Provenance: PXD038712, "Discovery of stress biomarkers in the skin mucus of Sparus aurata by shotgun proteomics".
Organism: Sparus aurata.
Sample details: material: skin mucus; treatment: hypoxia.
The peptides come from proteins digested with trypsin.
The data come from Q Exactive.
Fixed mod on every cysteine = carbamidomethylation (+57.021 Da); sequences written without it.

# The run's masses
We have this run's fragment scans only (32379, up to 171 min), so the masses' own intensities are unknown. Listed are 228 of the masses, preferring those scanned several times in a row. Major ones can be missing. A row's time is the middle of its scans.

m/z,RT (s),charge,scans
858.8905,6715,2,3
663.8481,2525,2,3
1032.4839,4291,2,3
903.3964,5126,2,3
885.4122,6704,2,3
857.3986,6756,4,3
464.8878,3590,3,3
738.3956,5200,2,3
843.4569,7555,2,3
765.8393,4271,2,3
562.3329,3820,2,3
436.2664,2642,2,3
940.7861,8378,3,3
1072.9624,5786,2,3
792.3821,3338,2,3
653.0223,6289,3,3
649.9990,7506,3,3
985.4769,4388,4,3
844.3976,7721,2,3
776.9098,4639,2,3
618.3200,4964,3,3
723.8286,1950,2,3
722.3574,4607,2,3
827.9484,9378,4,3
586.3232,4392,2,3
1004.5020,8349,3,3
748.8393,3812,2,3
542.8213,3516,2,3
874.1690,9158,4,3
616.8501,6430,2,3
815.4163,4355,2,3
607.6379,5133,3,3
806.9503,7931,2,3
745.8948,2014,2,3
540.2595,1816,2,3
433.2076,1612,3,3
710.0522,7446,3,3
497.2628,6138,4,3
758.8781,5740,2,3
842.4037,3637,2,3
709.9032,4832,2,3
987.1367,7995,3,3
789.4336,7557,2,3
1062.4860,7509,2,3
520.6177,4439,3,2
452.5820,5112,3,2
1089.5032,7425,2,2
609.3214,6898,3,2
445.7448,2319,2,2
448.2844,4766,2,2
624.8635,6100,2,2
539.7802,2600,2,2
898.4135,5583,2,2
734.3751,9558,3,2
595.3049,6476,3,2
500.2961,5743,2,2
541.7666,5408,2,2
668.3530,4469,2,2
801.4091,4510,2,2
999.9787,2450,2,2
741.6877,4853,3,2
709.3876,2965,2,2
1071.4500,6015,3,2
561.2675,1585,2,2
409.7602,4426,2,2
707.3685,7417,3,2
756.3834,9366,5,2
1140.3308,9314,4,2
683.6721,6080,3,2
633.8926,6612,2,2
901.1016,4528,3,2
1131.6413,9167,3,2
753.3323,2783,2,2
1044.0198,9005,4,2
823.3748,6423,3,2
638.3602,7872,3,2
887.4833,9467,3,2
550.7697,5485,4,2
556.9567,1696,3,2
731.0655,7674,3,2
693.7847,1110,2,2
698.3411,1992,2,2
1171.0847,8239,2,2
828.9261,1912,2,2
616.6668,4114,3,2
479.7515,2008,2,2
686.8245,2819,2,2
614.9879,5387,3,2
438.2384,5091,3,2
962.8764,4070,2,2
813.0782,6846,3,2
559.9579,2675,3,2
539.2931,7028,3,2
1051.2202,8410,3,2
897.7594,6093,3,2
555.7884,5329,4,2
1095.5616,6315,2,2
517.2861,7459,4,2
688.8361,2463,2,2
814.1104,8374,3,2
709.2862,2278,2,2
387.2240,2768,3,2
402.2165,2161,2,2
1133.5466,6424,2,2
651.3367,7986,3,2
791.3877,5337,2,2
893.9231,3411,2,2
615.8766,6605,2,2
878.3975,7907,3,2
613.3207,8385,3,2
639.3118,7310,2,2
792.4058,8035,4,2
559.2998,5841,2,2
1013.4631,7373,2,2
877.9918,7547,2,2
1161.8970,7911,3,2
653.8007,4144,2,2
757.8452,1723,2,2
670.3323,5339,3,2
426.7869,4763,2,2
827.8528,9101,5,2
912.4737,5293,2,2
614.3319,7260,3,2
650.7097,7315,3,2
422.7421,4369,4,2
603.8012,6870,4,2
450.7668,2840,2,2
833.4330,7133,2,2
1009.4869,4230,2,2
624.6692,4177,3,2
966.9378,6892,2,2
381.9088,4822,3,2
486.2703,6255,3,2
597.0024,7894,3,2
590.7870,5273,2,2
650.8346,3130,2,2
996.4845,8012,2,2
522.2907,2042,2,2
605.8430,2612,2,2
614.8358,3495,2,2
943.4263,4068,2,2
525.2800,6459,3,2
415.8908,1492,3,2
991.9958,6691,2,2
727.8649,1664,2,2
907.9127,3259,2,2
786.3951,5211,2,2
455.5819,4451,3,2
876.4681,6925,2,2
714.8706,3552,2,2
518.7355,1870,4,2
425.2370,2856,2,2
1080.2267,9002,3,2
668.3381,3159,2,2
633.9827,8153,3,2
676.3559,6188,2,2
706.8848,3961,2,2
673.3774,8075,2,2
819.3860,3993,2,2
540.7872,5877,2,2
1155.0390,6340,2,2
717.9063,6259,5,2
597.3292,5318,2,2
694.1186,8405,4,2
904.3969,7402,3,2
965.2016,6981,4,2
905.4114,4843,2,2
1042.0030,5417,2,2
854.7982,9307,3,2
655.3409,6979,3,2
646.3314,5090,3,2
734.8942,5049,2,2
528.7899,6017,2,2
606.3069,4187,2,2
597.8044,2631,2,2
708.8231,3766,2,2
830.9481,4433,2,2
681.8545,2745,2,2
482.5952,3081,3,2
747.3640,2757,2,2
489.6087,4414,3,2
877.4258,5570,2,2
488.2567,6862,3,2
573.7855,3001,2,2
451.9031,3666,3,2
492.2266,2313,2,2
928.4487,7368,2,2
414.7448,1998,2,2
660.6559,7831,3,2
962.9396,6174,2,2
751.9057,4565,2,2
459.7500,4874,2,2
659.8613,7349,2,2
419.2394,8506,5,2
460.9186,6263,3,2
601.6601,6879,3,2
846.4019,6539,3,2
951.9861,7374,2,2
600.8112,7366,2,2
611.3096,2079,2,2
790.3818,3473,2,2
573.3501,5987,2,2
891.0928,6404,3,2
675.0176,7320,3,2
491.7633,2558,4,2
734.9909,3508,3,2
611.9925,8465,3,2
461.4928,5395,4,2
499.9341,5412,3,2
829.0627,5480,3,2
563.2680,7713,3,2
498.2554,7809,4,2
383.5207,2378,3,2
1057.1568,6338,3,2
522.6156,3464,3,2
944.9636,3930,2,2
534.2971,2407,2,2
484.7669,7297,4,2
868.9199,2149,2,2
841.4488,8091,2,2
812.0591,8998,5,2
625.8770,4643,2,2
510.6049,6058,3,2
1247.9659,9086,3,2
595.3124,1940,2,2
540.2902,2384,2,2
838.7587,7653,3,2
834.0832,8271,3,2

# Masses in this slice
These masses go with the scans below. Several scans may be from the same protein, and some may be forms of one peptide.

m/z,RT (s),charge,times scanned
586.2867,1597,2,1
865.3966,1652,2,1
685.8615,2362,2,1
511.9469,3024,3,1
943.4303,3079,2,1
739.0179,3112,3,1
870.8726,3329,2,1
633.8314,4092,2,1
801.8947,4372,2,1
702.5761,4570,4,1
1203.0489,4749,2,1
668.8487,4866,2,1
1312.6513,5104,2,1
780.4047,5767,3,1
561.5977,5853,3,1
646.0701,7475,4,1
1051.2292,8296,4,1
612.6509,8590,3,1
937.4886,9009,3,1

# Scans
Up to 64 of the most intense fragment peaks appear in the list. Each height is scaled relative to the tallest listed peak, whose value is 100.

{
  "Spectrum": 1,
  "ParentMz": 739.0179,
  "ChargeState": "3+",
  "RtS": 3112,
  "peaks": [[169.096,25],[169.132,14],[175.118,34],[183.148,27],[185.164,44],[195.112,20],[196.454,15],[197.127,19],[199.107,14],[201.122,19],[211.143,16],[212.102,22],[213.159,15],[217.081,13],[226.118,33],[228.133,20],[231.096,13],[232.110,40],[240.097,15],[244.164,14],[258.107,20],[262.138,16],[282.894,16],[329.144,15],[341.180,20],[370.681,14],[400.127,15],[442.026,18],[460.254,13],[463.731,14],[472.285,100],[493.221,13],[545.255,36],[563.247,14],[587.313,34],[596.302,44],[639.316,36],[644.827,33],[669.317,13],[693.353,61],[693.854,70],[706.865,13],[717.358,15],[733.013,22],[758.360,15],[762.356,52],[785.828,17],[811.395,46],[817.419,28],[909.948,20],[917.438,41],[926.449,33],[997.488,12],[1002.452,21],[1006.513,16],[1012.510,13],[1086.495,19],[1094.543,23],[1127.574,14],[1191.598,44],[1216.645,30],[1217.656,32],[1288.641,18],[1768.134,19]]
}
Top hit: LVSSHSM(ox)HETSSVMVDPVTR, 0.90
From: Filamin A (flna, A0A671TL89)
Fragment assignments: 472.285 is y4, 1191.598 is y11, 185.164 is a2, 596.302 is y11++, 587.313 is y5, 175.118 is y1, 817.419 is y7, 733.013 is p-H2O+++, 228.133 is y4-NH3++, 213.159 is b2, 563.247 is b10++

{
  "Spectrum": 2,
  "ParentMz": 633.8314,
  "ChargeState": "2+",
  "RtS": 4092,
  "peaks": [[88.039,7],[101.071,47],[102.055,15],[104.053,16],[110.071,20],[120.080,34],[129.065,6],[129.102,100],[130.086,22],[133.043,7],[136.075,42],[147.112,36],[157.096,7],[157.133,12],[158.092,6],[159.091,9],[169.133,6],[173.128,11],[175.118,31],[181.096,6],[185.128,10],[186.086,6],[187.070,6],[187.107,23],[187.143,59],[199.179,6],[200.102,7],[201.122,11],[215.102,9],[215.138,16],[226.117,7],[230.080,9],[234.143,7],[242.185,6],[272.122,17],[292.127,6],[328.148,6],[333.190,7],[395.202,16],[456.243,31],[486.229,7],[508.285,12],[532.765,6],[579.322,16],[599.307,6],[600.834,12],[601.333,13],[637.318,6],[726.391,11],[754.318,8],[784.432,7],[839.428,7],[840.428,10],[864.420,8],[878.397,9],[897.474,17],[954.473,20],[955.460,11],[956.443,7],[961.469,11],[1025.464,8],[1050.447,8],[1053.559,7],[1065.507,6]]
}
Top hit: LAQNNFALGYR, 0.99
From: Non-selective voltage-gated ion channel VDAC3 (VDAC3, A0A671TXI5)
Fragment assignments: 101.071 is imm Q, 136.075 is imm Y, 120.080 is imm F, 175.118 is y1, 954.473 is y8, 579.322 is y5, 395.202 is y3, 157.133 is a2, 508.285 is y4, 726.391 is y6, 185.128 is b2, 840.428 is y7, 158.092 is y1-NH3, 1065.507 is y9-NH3

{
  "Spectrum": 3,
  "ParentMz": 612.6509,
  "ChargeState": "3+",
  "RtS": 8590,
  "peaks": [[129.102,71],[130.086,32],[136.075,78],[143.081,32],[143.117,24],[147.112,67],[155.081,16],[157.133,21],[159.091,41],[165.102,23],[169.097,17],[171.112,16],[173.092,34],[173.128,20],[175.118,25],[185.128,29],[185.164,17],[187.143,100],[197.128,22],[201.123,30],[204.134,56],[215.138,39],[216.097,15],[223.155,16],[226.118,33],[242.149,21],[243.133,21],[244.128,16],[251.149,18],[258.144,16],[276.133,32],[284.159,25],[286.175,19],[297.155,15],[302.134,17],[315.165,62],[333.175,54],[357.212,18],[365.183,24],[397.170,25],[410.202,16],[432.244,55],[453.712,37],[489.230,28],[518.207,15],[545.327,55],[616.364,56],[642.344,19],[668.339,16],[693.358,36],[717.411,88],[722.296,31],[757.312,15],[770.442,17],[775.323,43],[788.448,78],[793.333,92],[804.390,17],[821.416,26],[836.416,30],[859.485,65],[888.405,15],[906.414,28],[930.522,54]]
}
Top hit: FQDTTEALAAATALVEGK, 0.99
From: Nucleolar protein 58 (NOP58, A0A671Z2K8)
Fragment assignments: 793.333 is b7, 717.411 is y7, 788.448 is y8, 129.102 is y1-H2O, 147.112 is y1, 859.485 is y9, 315.165 is y3-H2O, 204.134 is y2, 616.364 is y6, 545.327 is y5, 432.244 is y4, 930.522 is y10, 333.175 is y3, 775.323 is b7-H2O, 173.092 is AT internal, 226.118 is AAT-H2O internal, 276.133 is b2, 130.086 is y1-NH3, 143.081 is AA internal, 722.296 is b6, 836.416 is y17-NH3++, 185.128 is AL internal, 906.414 is b8, 157.133 is AL-CO internal, 286.175 is TAL internal, 357.212 is ATAL internal, 770.442 is y8-H2O, 302.134 is TEA internal, 155.081 is AT-H2O internal, 244.128 is AAT internal, 888.405 is b8-H2O

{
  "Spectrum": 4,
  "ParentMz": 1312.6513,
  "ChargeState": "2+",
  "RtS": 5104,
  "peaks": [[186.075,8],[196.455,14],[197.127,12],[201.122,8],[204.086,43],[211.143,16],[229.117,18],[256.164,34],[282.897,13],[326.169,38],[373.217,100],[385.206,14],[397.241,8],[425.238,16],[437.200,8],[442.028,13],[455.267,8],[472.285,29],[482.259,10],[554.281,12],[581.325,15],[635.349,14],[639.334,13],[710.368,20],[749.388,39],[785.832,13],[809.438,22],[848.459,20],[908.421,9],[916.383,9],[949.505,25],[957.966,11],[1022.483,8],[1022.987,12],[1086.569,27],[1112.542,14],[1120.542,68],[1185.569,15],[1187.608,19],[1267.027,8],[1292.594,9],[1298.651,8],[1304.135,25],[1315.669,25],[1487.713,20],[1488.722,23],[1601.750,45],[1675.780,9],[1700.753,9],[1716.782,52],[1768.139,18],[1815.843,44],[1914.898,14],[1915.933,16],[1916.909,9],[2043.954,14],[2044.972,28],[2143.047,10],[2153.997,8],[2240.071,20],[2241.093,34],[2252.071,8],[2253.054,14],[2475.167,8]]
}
Top hit: GVVEPVEVVDNGDQTHTVNYVPTR, 0.99
From: Filamin A (flna, A0A671TL89)
Fragment assignments: 373.217 is y3, 1120.542 is y20++, 1716.782 is y15, 1601.750 is y14, 1815.843 is y16, 749.388 is y6, 326.169 is VEP internal, 2241.093 is y20 M+1, 256.164 is b3, 472.285 is y4, 2044.972 is y18 M+1, 1086.569 is y9, 1304.135 is p-NH3++, 949.505 is y8, 1315.669 is y11, 1488.722 is y13 M+1, 809.438 is b8, 848.459 is y7, 1487.713 is y13, 710.368 is b7, 2240.071 is y20, 1187.608 is y10, 229.117 is VE internal, 425.238 is VVEP internal, 581.325 is b6, 635.349 is y5, 2043.954 is y18, 1914.898 is y17, 385.206 is b4, 639.334 is PVEVVD internal, 1022.987 is y18++ M+1, 197.127 is PV internal, 957.966 is y17++, 2143.047 is y19, 482.259 is b5, 1292.594 is b13-NH3, 1675.780 is b16, 908.421 is y16++, 2252.071 is b21, 1298.651 is y11-NH3, 1022.483 is y18++, 201.122 is TV internal

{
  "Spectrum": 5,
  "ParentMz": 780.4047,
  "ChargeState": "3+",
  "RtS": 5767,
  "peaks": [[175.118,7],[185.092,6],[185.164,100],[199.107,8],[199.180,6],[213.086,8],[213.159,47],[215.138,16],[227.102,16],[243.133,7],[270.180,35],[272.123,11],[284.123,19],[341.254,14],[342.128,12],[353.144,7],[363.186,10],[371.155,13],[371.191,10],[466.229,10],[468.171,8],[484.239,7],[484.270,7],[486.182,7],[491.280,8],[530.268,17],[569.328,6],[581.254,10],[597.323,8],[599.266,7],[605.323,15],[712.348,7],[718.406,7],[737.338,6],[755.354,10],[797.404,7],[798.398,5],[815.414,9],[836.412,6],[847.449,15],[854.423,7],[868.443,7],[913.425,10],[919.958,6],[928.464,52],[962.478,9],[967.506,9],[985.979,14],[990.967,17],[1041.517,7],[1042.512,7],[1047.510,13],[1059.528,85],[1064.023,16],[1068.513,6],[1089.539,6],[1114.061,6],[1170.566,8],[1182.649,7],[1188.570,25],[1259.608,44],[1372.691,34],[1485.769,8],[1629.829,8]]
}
Top hit: IVGVDPEGSILAEPDEINKTDK, 0.99
From: Cystathionine beta-synthase (CBS, A0A671XCX4)
Fragment assignments: 185.164 is a2, 1059.528 is y9, 928.464 is y17++, 213.159 is b2, 1259.608 is y11, 270.180 is b3, 1372.691 is y12, 1188.570 is y10, 284.123 is PEG internal, 530.268 is y9++, 1064.023 is y20++, 215.138 is EI-CO internal, 227.102 is PE internal, 847.449 is y7, 605.323 is y5, 985.979 is y18++, 371.155 is PEGS internal, 342.128 is DPE internal, 272.123 is GVD internal, 371.191 is VGVD internal, 363.186 is y3, 962.478 is y8, 967.506 is b10, 815.414 is y15++, 1629.829 is y15, 1485.769 is y13, 213.086 is DP internal, 1170.566 is y10-H2O, 491.280 is y4, 597.323 is PEGSIL internal, 199.107 is PE-CO internal, 1042.512 is y9-H2O M+1, 484.270 is b5, 718.406 is y6, 854.423 is b9, 484.239 is PEGSI internal, 1041.517 is y9-H2O, 243.133 is EI internal, 185.092 is DP-CO internal, 836.412 is b9-H2O, 919.958 is y17-NH3++

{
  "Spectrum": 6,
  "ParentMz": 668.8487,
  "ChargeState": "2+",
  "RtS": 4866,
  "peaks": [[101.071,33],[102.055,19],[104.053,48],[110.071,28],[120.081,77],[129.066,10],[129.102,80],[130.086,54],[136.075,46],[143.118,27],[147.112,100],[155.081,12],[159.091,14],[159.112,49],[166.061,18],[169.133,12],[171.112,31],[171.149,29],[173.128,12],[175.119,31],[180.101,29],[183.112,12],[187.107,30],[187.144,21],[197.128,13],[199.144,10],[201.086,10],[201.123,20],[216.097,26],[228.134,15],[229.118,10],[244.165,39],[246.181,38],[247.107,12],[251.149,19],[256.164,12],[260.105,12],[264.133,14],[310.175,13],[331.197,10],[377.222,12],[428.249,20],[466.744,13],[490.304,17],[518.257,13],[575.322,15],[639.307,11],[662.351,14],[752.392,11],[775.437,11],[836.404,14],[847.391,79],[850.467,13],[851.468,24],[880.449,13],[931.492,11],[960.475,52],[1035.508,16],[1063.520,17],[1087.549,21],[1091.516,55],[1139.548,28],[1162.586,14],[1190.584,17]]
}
Top hit: GFLREEDIMVK, 0.90
From: Cystathionine beta-synthase (CBS, A0A671XCX4)
Fragment assignments: 147.112 is y1, 129.102 is y1-H2O, 847.391 is b7, 120.081 is imm F, 1091.516 is b9, 130.086 is y1-NH3, 960.475 is b8, 104.053 is imm M, 246.181 is y2, 102.055 is imm E, 1190.584 is b10, 1063.520 is a9, 490.304 is y4, 1162.586 is a10, 377.222 is y3

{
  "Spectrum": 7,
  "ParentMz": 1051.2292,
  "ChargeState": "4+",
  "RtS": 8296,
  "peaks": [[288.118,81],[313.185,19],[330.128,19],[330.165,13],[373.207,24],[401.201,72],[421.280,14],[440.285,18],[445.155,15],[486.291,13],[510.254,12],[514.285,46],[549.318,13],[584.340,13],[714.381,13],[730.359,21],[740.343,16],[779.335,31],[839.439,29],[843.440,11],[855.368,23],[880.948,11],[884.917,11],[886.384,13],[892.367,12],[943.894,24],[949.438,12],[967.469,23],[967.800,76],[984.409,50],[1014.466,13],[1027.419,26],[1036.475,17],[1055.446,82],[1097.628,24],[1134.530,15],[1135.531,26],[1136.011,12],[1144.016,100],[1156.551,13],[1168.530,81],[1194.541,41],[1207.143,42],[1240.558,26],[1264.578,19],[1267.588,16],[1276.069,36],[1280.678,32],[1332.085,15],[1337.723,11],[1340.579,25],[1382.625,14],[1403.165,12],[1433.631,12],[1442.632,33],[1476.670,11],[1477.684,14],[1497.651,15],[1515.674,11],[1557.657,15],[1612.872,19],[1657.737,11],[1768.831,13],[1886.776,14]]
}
Top hit: TDALITDLGDGTYSVEYTPYEEGPHNVEVCYEGSPVPK, 0.90
From: Filamin A (flna, A0A671TL89)
Fragment assignments: 1144.016 is y20++, 288.118 is b3, 401.201 is b4, 514.285 is b5, 1194.541 is y21++, 1276.069 is y22++, 1135.531 is y10, 373.207 is a4, 730.359 is b7, 1264.578 is y11, 440.285 is y4, 1036.475 is y9, 1332.085 is y23-NH3++, 1477.684 is y13, 330.165 is ITD internal, 584.340 is y6, 1768.831 is y16, 486.291 is a5, 949.438 is y17++, 1433.631 is y25++, 884.917 is y16++, 843.440 is b8

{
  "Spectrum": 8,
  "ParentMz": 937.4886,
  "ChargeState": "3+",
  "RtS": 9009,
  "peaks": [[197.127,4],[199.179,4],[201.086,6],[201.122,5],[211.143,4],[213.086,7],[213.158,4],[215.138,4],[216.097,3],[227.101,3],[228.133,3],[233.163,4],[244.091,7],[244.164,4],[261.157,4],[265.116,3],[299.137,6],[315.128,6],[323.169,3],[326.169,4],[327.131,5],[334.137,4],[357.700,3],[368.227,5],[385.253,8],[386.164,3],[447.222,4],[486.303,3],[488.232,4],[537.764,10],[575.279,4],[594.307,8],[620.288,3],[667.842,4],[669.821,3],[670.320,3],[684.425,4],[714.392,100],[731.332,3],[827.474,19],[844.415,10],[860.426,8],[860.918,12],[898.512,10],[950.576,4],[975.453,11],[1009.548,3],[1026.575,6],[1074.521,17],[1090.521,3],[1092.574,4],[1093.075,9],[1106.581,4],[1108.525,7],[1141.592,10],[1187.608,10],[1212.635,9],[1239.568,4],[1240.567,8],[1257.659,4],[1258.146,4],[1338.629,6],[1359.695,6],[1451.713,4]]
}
Top hit: YTPPGAGSYTIMVLFADQAIPMTPIR, 0.90
From: Filamin A (flna, A0A671TL89)
Fragment assignments: 714.392 is y6, 827.474 is y7, 898.512 is y8, 1141.592 is y10, 1212.635 is y11, 385.253 is y3, 244.091 is DQ internal, 1108.525 is b11, 1338.629 is b13, 1026.575 is y9, 315.128 is ADQ internal, 1359.695 is y12, 368.227 is y3-NH3, 211.143 is IP internal, 215.138 is TI internal, 197.127 is TI-H2O internal, 1239.568 is b12, 233.163 is LF-CO internal, 261.157 is LF internal, 334.137 is FAD internal, 1451.713 is b14, 213.158 is VL internal, 447.222 is LFAD internal, 486.303 is y4, 731.332 is b8, 323.169 is PPGA internal, 265.116 is b2, 1009.548 is y9-NH3, 357.700 is y6++, 386.164 is ADQA internal, 216.097 is AGS internal, 1090.521 is b11-H2O

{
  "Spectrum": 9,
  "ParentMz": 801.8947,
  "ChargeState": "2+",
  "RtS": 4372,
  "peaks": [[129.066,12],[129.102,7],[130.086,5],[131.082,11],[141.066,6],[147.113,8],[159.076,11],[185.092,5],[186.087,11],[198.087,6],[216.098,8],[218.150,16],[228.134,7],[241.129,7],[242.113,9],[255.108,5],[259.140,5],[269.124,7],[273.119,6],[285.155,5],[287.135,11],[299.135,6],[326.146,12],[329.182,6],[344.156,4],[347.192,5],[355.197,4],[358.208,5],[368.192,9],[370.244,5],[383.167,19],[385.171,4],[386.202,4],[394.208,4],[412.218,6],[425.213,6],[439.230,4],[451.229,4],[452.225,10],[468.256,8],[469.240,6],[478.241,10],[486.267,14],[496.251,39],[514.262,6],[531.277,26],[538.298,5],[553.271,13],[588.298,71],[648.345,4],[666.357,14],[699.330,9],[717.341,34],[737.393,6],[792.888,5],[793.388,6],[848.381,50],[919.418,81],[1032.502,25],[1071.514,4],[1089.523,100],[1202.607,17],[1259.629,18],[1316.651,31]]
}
Top hit: GAGTGGLGLAMEGPSEAK, 0.99
From: Filamin A (flna, A0A671TL89)
Fragment assignments: 1089.523 is y11, 919.418 is y9, 588.298 is y6, 848.381 is y8, 496.251 is b7-H2O, 717.341 is y7, 1316.651 is y14, 531.277 is y5, 1032.502 is y10, 383.167 is b6-H2O, 1259.629 is y13, 1202.607 is y12, 218.150 is y2, 486.267 is a7, 666.357 is b9-H2O, 553.271 is b8-H2O, 129.066 is b2, 326.146 is b5-H2O, 131.082 is GT-CO internal, 159.076 is GT internal, 287.135 is b4, 186.087 is b3, 242.113 is GPS internal, 699.330 is y7-H2O, 147.113 is y1, 216.098 is GTG internal, 269.124 is b4-H2O, 129.102 is y1-H2O, 228.134 is GGL internal, 737.393 is b10-H2O, 329.182 is y3-H2O, 273.119 is GTGG internal, 141.066 is GT-H2O internal, 793.388 is p-H2O++ M+1, 514.262 is b7, 198.087 is GTG-H2O internal, 792.888 is p-H2O++, 259.140 is a4, 185.092 is PS internal, 347.192 is y3, 130.086 is y1-NH3, 285.155 is GGLG internal, 1071.514 is y11-H2O, 344.156 is b5, 385.171 is PSEA internal

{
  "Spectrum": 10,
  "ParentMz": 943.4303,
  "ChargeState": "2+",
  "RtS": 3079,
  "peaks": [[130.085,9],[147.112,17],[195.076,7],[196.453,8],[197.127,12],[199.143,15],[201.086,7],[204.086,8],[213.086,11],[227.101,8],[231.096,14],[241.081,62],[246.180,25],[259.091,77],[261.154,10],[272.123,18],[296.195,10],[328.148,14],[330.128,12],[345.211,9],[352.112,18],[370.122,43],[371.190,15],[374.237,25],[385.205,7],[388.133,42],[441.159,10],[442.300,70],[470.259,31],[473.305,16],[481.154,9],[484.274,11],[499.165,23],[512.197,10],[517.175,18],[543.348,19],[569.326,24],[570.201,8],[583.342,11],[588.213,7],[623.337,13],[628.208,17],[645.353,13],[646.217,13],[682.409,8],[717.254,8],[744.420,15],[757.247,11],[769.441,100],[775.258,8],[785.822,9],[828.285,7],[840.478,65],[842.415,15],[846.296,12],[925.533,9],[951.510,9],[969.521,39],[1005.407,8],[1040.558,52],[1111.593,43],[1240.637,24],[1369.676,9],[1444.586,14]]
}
Top hit: EEEEEEAAEAPETPVVK, 0.99
From: Nucleolar protein 58 (NOP58, A0A671Z2K8)
Fragment assignments: 769.441 is y7, 259.091 is b2, 442.300 is y4, 840.478 is y8, 241.081 is b2-H2O, 1040.558 is y10, 370.122 is b3-H2O, 1111.593 is y11, 388.133 is b3, 969.521 is y9, 246.180 is y2, 1240.637 is y12, 499.165 is b4-H2O, 543.348 is y5, 272.123 is EAA internal, 517.175 is b4, 147.112 is y1, 628.208 is b5-H2O, 199.143 is VV internal, 328.148 is PET internal, 231.096 is a2, 623.337 is PETPVV internal, 646.217 is b5, 846.296 is b7, 197.127 is PV internal, 330.128 is EEA internal, 757.247 is b6-H2O, 296.195 is PVV internal, 130.085 is y1-NH3, 951.510 is y9-H2O, 1369.676 is y13, 775.258 is b6, 227.101 is PE internal, 828.285 is b7-H2O, 201.086 is EA internal

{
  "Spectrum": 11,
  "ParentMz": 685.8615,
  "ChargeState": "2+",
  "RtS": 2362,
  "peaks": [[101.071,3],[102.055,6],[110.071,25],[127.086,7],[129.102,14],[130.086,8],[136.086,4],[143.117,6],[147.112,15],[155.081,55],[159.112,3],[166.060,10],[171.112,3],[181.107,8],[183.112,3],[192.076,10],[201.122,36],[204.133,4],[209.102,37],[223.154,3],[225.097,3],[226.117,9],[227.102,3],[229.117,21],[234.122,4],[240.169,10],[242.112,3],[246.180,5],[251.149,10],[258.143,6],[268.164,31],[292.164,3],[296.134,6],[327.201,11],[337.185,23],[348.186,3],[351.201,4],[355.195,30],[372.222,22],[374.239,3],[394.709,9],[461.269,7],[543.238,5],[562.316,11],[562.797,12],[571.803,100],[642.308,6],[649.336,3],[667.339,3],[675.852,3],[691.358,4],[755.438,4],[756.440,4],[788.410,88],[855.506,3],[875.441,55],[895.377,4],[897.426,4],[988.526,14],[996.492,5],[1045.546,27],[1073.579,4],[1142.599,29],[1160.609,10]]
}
Top hit: VEPGLSPETSQVK, 0.99
From: Filamin A (flna, A0A671TL89)
Fragment assignments: 571.803 is y11++, 788.410 is y7, 155.081 is PG internal, 875.441 is y8, 201.122 is a2, 268.164 is PGL internal, 355.195 is PGLS internal, 1142.599 is y11, 1045.546 is y10, 229.117 is b2, 147.112 is y1, 988.526 is y9, 129.102 is y1-H2O, 562.797 is y11-H2O++, 562.316 is y5, 394.709 is y7++, 130.086 is y1-NH3, 127.086 is PG-CO internal, 461.269 is y4, 102.055 is imm E, 258.143 is GLS internal, 143.117 is GL-CO internal, 642.308 is PETSQV internal, 543.238 is PETSQ internal, 246.180 is y2, 691.358 is y6, 227.102 is EP internal, 101.071 is imm Q, 374.239 is y3, 171.112 is GL internal

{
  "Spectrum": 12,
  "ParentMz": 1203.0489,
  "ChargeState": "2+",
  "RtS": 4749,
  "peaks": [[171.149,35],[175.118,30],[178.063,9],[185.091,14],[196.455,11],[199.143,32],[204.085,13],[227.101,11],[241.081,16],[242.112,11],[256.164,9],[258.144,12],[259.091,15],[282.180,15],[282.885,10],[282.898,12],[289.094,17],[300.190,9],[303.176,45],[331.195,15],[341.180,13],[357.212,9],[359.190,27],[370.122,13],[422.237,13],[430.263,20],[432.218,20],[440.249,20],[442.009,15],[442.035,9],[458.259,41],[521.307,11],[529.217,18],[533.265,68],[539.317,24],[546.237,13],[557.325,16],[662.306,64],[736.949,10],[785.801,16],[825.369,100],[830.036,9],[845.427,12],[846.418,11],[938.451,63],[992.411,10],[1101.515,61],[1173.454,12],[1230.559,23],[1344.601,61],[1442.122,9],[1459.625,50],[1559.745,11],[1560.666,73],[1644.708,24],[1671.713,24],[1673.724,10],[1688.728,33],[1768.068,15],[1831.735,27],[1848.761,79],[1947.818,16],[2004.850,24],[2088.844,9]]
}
Top hit: VVTTGVCQTDNEYLYETEQR, 0.99
From: Alcohol dehydrogenase 5-like (LOC115569221, A0A671YHK2)
Fragment assignments: 825.369 is y6, 1848.761 is y14, 1560.666 is y12, 533.265 is y4, 662.306 is y5, 938.451 is y7, 1344.601 is y10, 1101.515 is y8, 1459.625 is y11, 303.176 is y2, 458.259 is b5, 171.149 is a2, 1688.728 is y13, 199.143 is b2, 175.118 is y1, 1831.735 is y14-NH3, 359.190 is VTTG internal, 2004.850 is y16, 1671.713 is y13-NH3, 539.317 is b6-H2O, 1230.559 is y9, 440.249 is b5-H2O, 430.263 is a5, 432.218 is y3, 289.094 is CQ internal, 1947.818 is y15, 557.325 is b6, 282.180 is b3-H2O, 258.144 is TGV internal, 300.190 is b3

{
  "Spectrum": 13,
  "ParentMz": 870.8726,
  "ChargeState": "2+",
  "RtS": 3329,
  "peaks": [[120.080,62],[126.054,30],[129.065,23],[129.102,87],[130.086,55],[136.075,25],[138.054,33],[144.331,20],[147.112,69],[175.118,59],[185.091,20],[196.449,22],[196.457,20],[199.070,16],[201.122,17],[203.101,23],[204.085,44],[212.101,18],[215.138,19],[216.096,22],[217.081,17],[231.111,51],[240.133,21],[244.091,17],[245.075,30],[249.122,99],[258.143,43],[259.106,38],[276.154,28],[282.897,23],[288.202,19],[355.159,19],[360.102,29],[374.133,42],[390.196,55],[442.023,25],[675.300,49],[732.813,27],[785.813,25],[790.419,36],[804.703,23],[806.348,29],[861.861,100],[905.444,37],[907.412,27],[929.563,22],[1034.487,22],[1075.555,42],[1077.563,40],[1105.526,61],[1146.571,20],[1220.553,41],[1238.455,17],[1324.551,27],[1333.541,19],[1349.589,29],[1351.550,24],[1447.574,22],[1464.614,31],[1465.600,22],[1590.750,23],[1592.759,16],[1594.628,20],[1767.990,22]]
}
Top hit: EFDEDAEDRMINEK, 0.99
From: Septin 9a (SEPTIN9, A0A671XAH9)
Fragment assignments: 861.861 is p-H2O++, 249.122 is a2, 129.102 is y1-H2O, 147.112 is y1, 120.080 is imm F, 1105.526 is y9, 390.196 is y3, 130.086 is y1-NH3, 675.300 is y11++, 258.143 is y2-H2O, 374.133 is b3-H2O, 1220.553 is y10, 259.106 is b2-H2O, 905.444 is y7, 790.419 is y6, 1464.614 is y12, 245.075 is DE internal, 1349.589 is y11, 806.348 is y13++, 360.102 is DED internal, 276.154 is y2, 732.813 is y12++, 1351.550 is b11, 216.096 is NE-CO internal, 1034.487 is y8, 1447.574 is b12-H2O, 1594.628 is b13, 1333.541 is b11-H2O, 244.091 is NE internal, 217.081 is DE-CO internal, 1238.455 is b10

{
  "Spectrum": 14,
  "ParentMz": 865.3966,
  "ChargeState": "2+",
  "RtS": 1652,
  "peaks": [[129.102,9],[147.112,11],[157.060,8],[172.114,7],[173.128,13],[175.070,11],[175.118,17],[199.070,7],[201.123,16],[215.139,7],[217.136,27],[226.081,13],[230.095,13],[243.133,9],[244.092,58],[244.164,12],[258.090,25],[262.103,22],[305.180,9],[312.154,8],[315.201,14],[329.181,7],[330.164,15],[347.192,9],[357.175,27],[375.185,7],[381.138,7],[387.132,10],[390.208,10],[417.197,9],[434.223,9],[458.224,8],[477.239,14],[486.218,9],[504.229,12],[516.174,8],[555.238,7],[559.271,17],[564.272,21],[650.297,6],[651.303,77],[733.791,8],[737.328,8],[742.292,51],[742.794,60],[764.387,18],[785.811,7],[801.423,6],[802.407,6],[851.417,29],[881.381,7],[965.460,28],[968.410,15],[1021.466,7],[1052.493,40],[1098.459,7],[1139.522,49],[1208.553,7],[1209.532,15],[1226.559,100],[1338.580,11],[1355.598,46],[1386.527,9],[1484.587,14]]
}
Top hit: SSSLESSSNSISSSTNR, 0.99
From: Septin 9a (SEPTIN9, A0A671XAH9)
Fragment assignments: 1226.559 is y12, 651.303 is y6, 244.092 is b3-H2O, 1139.522 is y11, 1355.598 is y13, 1052.493 is y10, 851.417 is y8, 965.460 is y9, 357.175 is b4-H2O, 262.103 is b3, 564.272 is y5, 764.387 is y7, 175.118 is y1, 201.123 is SL internal, 1209.532 is y12-NH3, 330.164 is SLE internal, 477.239 is y4, 173.128 is SL-CO internal, 504.229 is b5, 175.070 is b2, 1338.580 is y13-NH3, 390.208 is y3, 486.218 is b5-H2O, 347.192 is a4, 243.133 is LE internal, 417.197 is SSLE internal, 157.060 is b2-H2O, 312.154 is SLE-H2O internal, 1208.553 is y12-H2O, 375.185 is b4, 215.139 is LE-CO internal
Apparently also in the isolation window: MIPCEESSGSTDEGTK (2+), giving 147.112 is y1, 305.180 is y3, 434.223 is y4, 650.297 is y6, 737.328 is y7, 881.381 is y9, 968.410 is y10, 1386.527 is y13

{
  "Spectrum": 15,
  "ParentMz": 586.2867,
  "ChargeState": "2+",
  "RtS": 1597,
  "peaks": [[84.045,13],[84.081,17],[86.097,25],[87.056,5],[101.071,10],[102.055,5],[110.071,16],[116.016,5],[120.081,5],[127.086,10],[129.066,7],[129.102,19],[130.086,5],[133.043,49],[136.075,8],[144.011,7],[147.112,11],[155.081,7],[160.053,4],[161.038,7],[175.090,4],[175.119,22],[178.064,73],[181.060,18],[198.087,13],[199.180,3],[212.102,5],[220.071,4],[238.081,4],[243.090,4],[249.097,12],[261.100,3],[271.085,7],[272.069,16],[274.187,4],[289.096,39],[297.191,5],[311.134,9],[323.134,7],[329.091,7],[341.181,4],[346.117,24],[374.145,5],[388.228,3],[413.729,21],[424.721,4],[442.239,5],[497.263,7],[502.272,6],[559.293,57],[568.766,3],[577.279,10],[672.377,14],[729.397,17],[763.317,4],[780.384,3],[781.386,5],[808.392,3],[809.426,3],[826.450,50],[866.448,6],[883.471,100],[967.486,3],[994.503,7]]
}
Top hit: CQGPGLGNNVR, 0.99
From: Filamin A (flna, A0A671TL89)
Fragment assignments: 883.471 is y9, 559.293 is y5, 826.450 is y8, 133.043 is a1, 289.096 is b2, 86.097 is imm L/I, 346.117 is b3, 175.119 is y1, 413.729 is y8++, 729.397 is y7, 272.069 is b2-NH3, 672.377 is y6, 84.045 is imm Q-NH3, 127.086 is GP-CO internal, 101.071 is imm Q, 577.279 is p-H2O++, 994.503 is y10-NH3, 271.085 is b2-H2O, 155.081 is GP internal, 329.091 is b3-NH3, 866.448 is y9-NH3, 502.272 is y4, 212.102 is GPG internal, 442.239 is y9++, 87.056 is imm N, 274.187 is y2, 809.426 is y8-NH3, 261.100 is a2, 388.228 is y3

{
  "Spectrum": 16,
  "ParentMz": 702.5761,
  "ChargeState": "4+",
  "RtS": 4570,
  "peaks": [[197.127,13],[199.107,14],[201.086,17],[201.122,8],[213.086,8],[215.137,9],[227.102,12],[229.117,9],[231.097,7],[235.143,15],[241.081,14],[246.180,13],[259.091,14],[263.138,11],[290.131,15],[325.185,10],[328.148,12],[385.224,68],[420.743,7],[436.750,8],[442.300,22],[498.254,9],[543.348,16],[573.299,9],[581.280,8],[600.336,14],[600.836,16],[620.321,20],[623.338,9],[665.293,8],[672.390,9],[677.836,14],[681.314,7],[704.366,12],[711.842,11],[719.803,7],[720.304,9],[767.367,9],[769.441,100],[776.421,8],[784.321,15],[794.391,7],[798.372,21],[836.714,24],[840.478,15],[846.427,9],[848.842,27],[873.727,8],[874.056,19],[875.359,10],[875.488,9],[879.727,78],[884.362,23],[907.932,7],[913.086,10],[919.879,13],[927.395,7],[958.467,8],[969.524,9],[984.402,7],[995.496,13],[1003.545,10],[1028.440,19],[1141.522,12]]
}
Compared with scan 10, the neutral mass is about 921.43 Da heavier. Recurring here: that scan's y2, y4, y5, y7, y8 and y9.
Top hit: KFEEMKEEEEEEEAAEAPETPVVK, 0.99
From: Nucleolar protein 58 (NOP58, A0A671Z2K8)
Fragment assignments: 769.441 is y7, 385.224 is y7++, 848.842 is b13++, 884.362 is b14++, 442.300 is y4, 543.348 is y5, 784.321 is b12++, 840.478 is y8, 919.879 is b15++, 246.180 is y2, 328.148 is PET internal, 875.359 is b14-H2O++, 623.338 is PETPVV internal, 720.304 is b11++ M+1, 672.390 is y6, 969.524 is y9, 665.293 is b5, 420.743 is y8++, 984.402 is b16++, 719.803 is b11++

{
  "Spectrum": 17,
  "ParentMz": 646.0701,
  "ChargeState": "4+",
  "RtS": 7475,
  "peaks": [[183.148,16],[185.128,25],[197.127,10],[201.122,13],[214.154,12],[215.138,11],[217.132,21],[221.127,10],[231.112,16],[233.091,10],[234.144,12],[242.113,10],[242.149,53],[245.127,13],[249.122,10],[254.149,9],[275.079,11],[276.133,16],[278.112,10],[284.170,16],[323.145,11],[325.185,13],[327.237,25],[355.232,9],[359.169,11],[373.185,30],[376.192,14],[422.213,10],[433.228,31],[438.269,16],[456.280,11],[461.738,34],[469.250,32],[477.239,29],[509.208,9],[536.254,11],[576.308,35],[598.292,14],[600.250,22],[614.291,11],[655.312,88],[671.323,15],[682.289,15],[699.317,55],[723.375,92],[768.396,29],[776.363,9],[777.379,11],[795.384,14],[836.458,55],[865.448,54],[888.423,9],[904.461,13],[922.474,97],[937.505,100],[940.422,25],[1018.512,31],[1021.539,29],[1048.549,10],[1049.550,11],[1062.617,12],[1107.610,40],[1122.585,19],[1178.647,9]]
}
Top hit: YNGQHVPGSPFQFTVGPLGEGGAHK, 0.99
From: Filamin A (flna, A0A671TL89)
Fragment assignments: 922.474 is y10, 655.312 is y7, 699.317 is b6, 865.448 is y9, 461.738 is y10++, 469.250 is y5, 433.228 is y9++, 373.185 is PFQ internal, 1021.539 is y11, 768.396 is y8, 940.422 is b9, 600.250 is b5, 1122.585 is y12, 284.170 is y2, 682.289 is b6-NH3, 671.323 is a6, 376.192 is y8-NH3++, 598.292 is y6, 325.185 is GPLG internal, 904.461 is y10-H2O, 323.145 is GQH internal, 614.291 is PGSPFQ internal, 242.113 is PGS internal, 422.213 is GQHV internal, 278.112 is b2, 254.149 is VPG internal

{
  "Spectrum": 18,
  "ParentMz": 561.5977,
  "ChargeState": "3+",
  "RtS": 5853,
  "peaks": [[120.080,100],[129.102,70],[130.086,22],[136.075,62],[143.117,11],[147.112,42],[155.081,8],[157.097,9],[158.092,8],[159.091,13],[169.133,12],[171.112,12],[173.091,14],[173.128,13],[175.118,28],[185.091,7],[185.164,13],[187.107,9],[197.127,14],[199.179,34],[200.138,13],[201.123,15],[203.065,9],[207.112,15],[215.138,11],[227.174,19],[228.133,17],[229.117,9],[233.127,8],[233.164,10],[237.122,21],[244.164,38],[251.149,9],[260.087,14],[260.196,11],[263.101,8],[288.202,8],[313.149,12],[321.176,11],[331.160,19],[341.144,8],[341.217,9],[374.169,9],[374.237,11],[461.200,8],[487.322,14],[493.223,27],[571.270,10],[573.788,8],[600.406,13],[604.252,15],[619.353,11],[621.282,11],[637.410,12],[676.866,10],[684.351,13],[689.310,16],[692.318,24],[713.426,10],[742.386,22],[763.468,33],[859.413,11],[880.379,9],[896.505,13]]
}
Top hit: SPFEVEIGMAQGDSSK at M+1, 0.99
From: Filamin A (flna, A0A671TL89)
Fragment assignments: 120.080 is imm F, 129.102 is y1-H2O, 147.112 is y1, 493.223 is y5, 692.318 is y7, 130.086 is y1-NH3, 689.310 is b6, 604.252 is y6-NH3, 260.087 is GDS internal, 321.176 is y3, 859.413 is b8, 621.282 is y6, 880.379 is y9, 374.169 is PFE internal, 157.097 is a2, 461.200 is b4, 185.091 is b2

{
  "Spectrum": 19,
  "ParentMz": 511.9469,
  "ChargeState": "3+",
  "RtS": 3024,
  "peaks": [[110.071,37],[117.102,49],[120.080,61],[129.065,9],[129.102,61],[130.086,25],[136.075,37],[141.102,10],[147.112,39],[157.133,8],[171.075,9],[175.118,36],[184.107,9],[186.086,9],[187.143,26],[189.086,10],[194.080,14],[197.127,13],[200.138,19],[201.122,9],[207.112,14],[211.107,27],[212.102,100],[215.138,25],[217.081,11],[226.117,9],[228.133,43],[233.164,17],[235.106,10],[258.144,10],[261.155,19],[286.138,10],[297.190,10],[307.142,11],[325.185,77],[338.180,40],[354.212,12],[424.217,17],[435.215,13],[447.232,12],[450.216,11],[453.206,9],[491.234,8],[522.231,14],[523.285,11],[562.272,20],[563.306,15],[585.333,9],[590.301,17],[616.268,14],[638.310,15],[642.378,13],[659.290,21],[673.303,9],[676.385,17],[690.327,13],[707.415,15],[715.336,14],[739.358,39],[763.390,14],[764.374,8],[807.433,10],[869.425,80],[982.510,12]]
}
Top hit: VQPNIIPIHCTNK, 0.99
From: Sodium/potassium-transporting ATPase subunit beta (atp1b1b, A0A671U8D8)
Fragment assignments: 869.425 is y7, 325.185 is b3, 129.102 is y1-H2O, 228.133 is b2, 147.112 is y1, 110.071 is imm H, 211.107 is b2-NH3, 130.086 is y1-NH3, 659.290 is y5, 261.155 is y2, 200.138 is a2, 522.231 is y4, 435.215 is y7++, 982.510 is y8, 297.190 is a3
Apparently also in the isolation window: DGLTDVYNK (2+), giving 286.138 is b3, 424.217 is y3, 523.285 is y4, 638.310 is y5, 739.358 is y6

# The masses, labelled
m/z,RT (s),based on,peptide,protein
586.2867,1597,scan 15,CQGPGLGNNVR,flna
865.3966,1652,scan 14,SSSLESSSNSISSSTNR,SEPTIN9
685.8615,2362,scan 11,VEPGLSPETSQVK,flna
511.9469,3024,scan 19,VQPNIIPIHCTNK,atp1b1b
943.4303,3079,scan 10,EEEEEEAAEAPETPVVK,NOP58
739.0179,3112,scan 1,LVSSHSM(ox)HETSSVMVDPVTR,flna
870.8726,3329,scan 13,EFDEDAEDRMINEK,SEPTIN9
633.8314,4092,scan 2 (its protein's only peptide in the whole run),LAQNNFALGYR,VDAC3 (rests on one peptide)
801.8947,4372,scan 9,GAGTGGLGLAMEGPSEAK,flna
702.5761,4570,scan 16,KFEEMKEEEEEEEAAEAPETPVVK,NOP58
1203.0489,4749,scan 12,VVTTGVCQTDNEYLYETEQR,Alcohol dehydrogenase 5-like (A0A671YHK2)
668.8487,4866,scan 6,GFLREEDIMVK,CBS
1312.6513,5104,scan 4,GVVEPVEVVDNGDQTHTVNYVPTR,flna
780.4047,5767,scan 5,IVGVDPEGSILAEPDEINKTDK,CBS
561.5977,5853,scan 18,SPFEVEIGMAQGDSSK at M+1,flna
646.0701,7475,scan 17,YNGQHVPGSPFQFTVGPLGEGGAHK,flna
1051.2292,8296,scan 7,TDALITDLGDGTYSVEYTPYEEGPHNVEVCYEGSPVPK,flna
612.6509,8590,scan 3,FQDTTEALAAATALVEGK,NOP58
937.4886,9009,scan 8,YTPPGAGSYTIMVLFADQAIPMTPIR,flna

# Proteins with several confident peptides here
- Scans 1, 4, 7, 8, 9, 11, 15, 17 and 18: 9 peptides of Filamin A (flna, A0A671TL89). These scans cover residues 368-383, 840-865, 1022-1034, 1238-1275, 1315-1332, 1386-1396, 1424-1447, 2133-2157 and 2438-2457 of its 2561 residues.
- Scans 3, 10 and 16: 3 peptides of Nucleolar protein 58 (NOP58, A0A671Z2K8). These scans cover residues 50-67 and 445-468 of its 539 residues.
- Scans 5 and 6: 2 peptides of Cystathionine beta-synthase (CBS, A0A671XCX4). These scans cover residues 301-322 and 419-429 of its 597 residues.
- Scans 13 and 14: 2 peptides of Septin 9a (SEPTIN9, A0A671XAH9). These scans cover residues 166-182 and 537-550 of its 648 residues.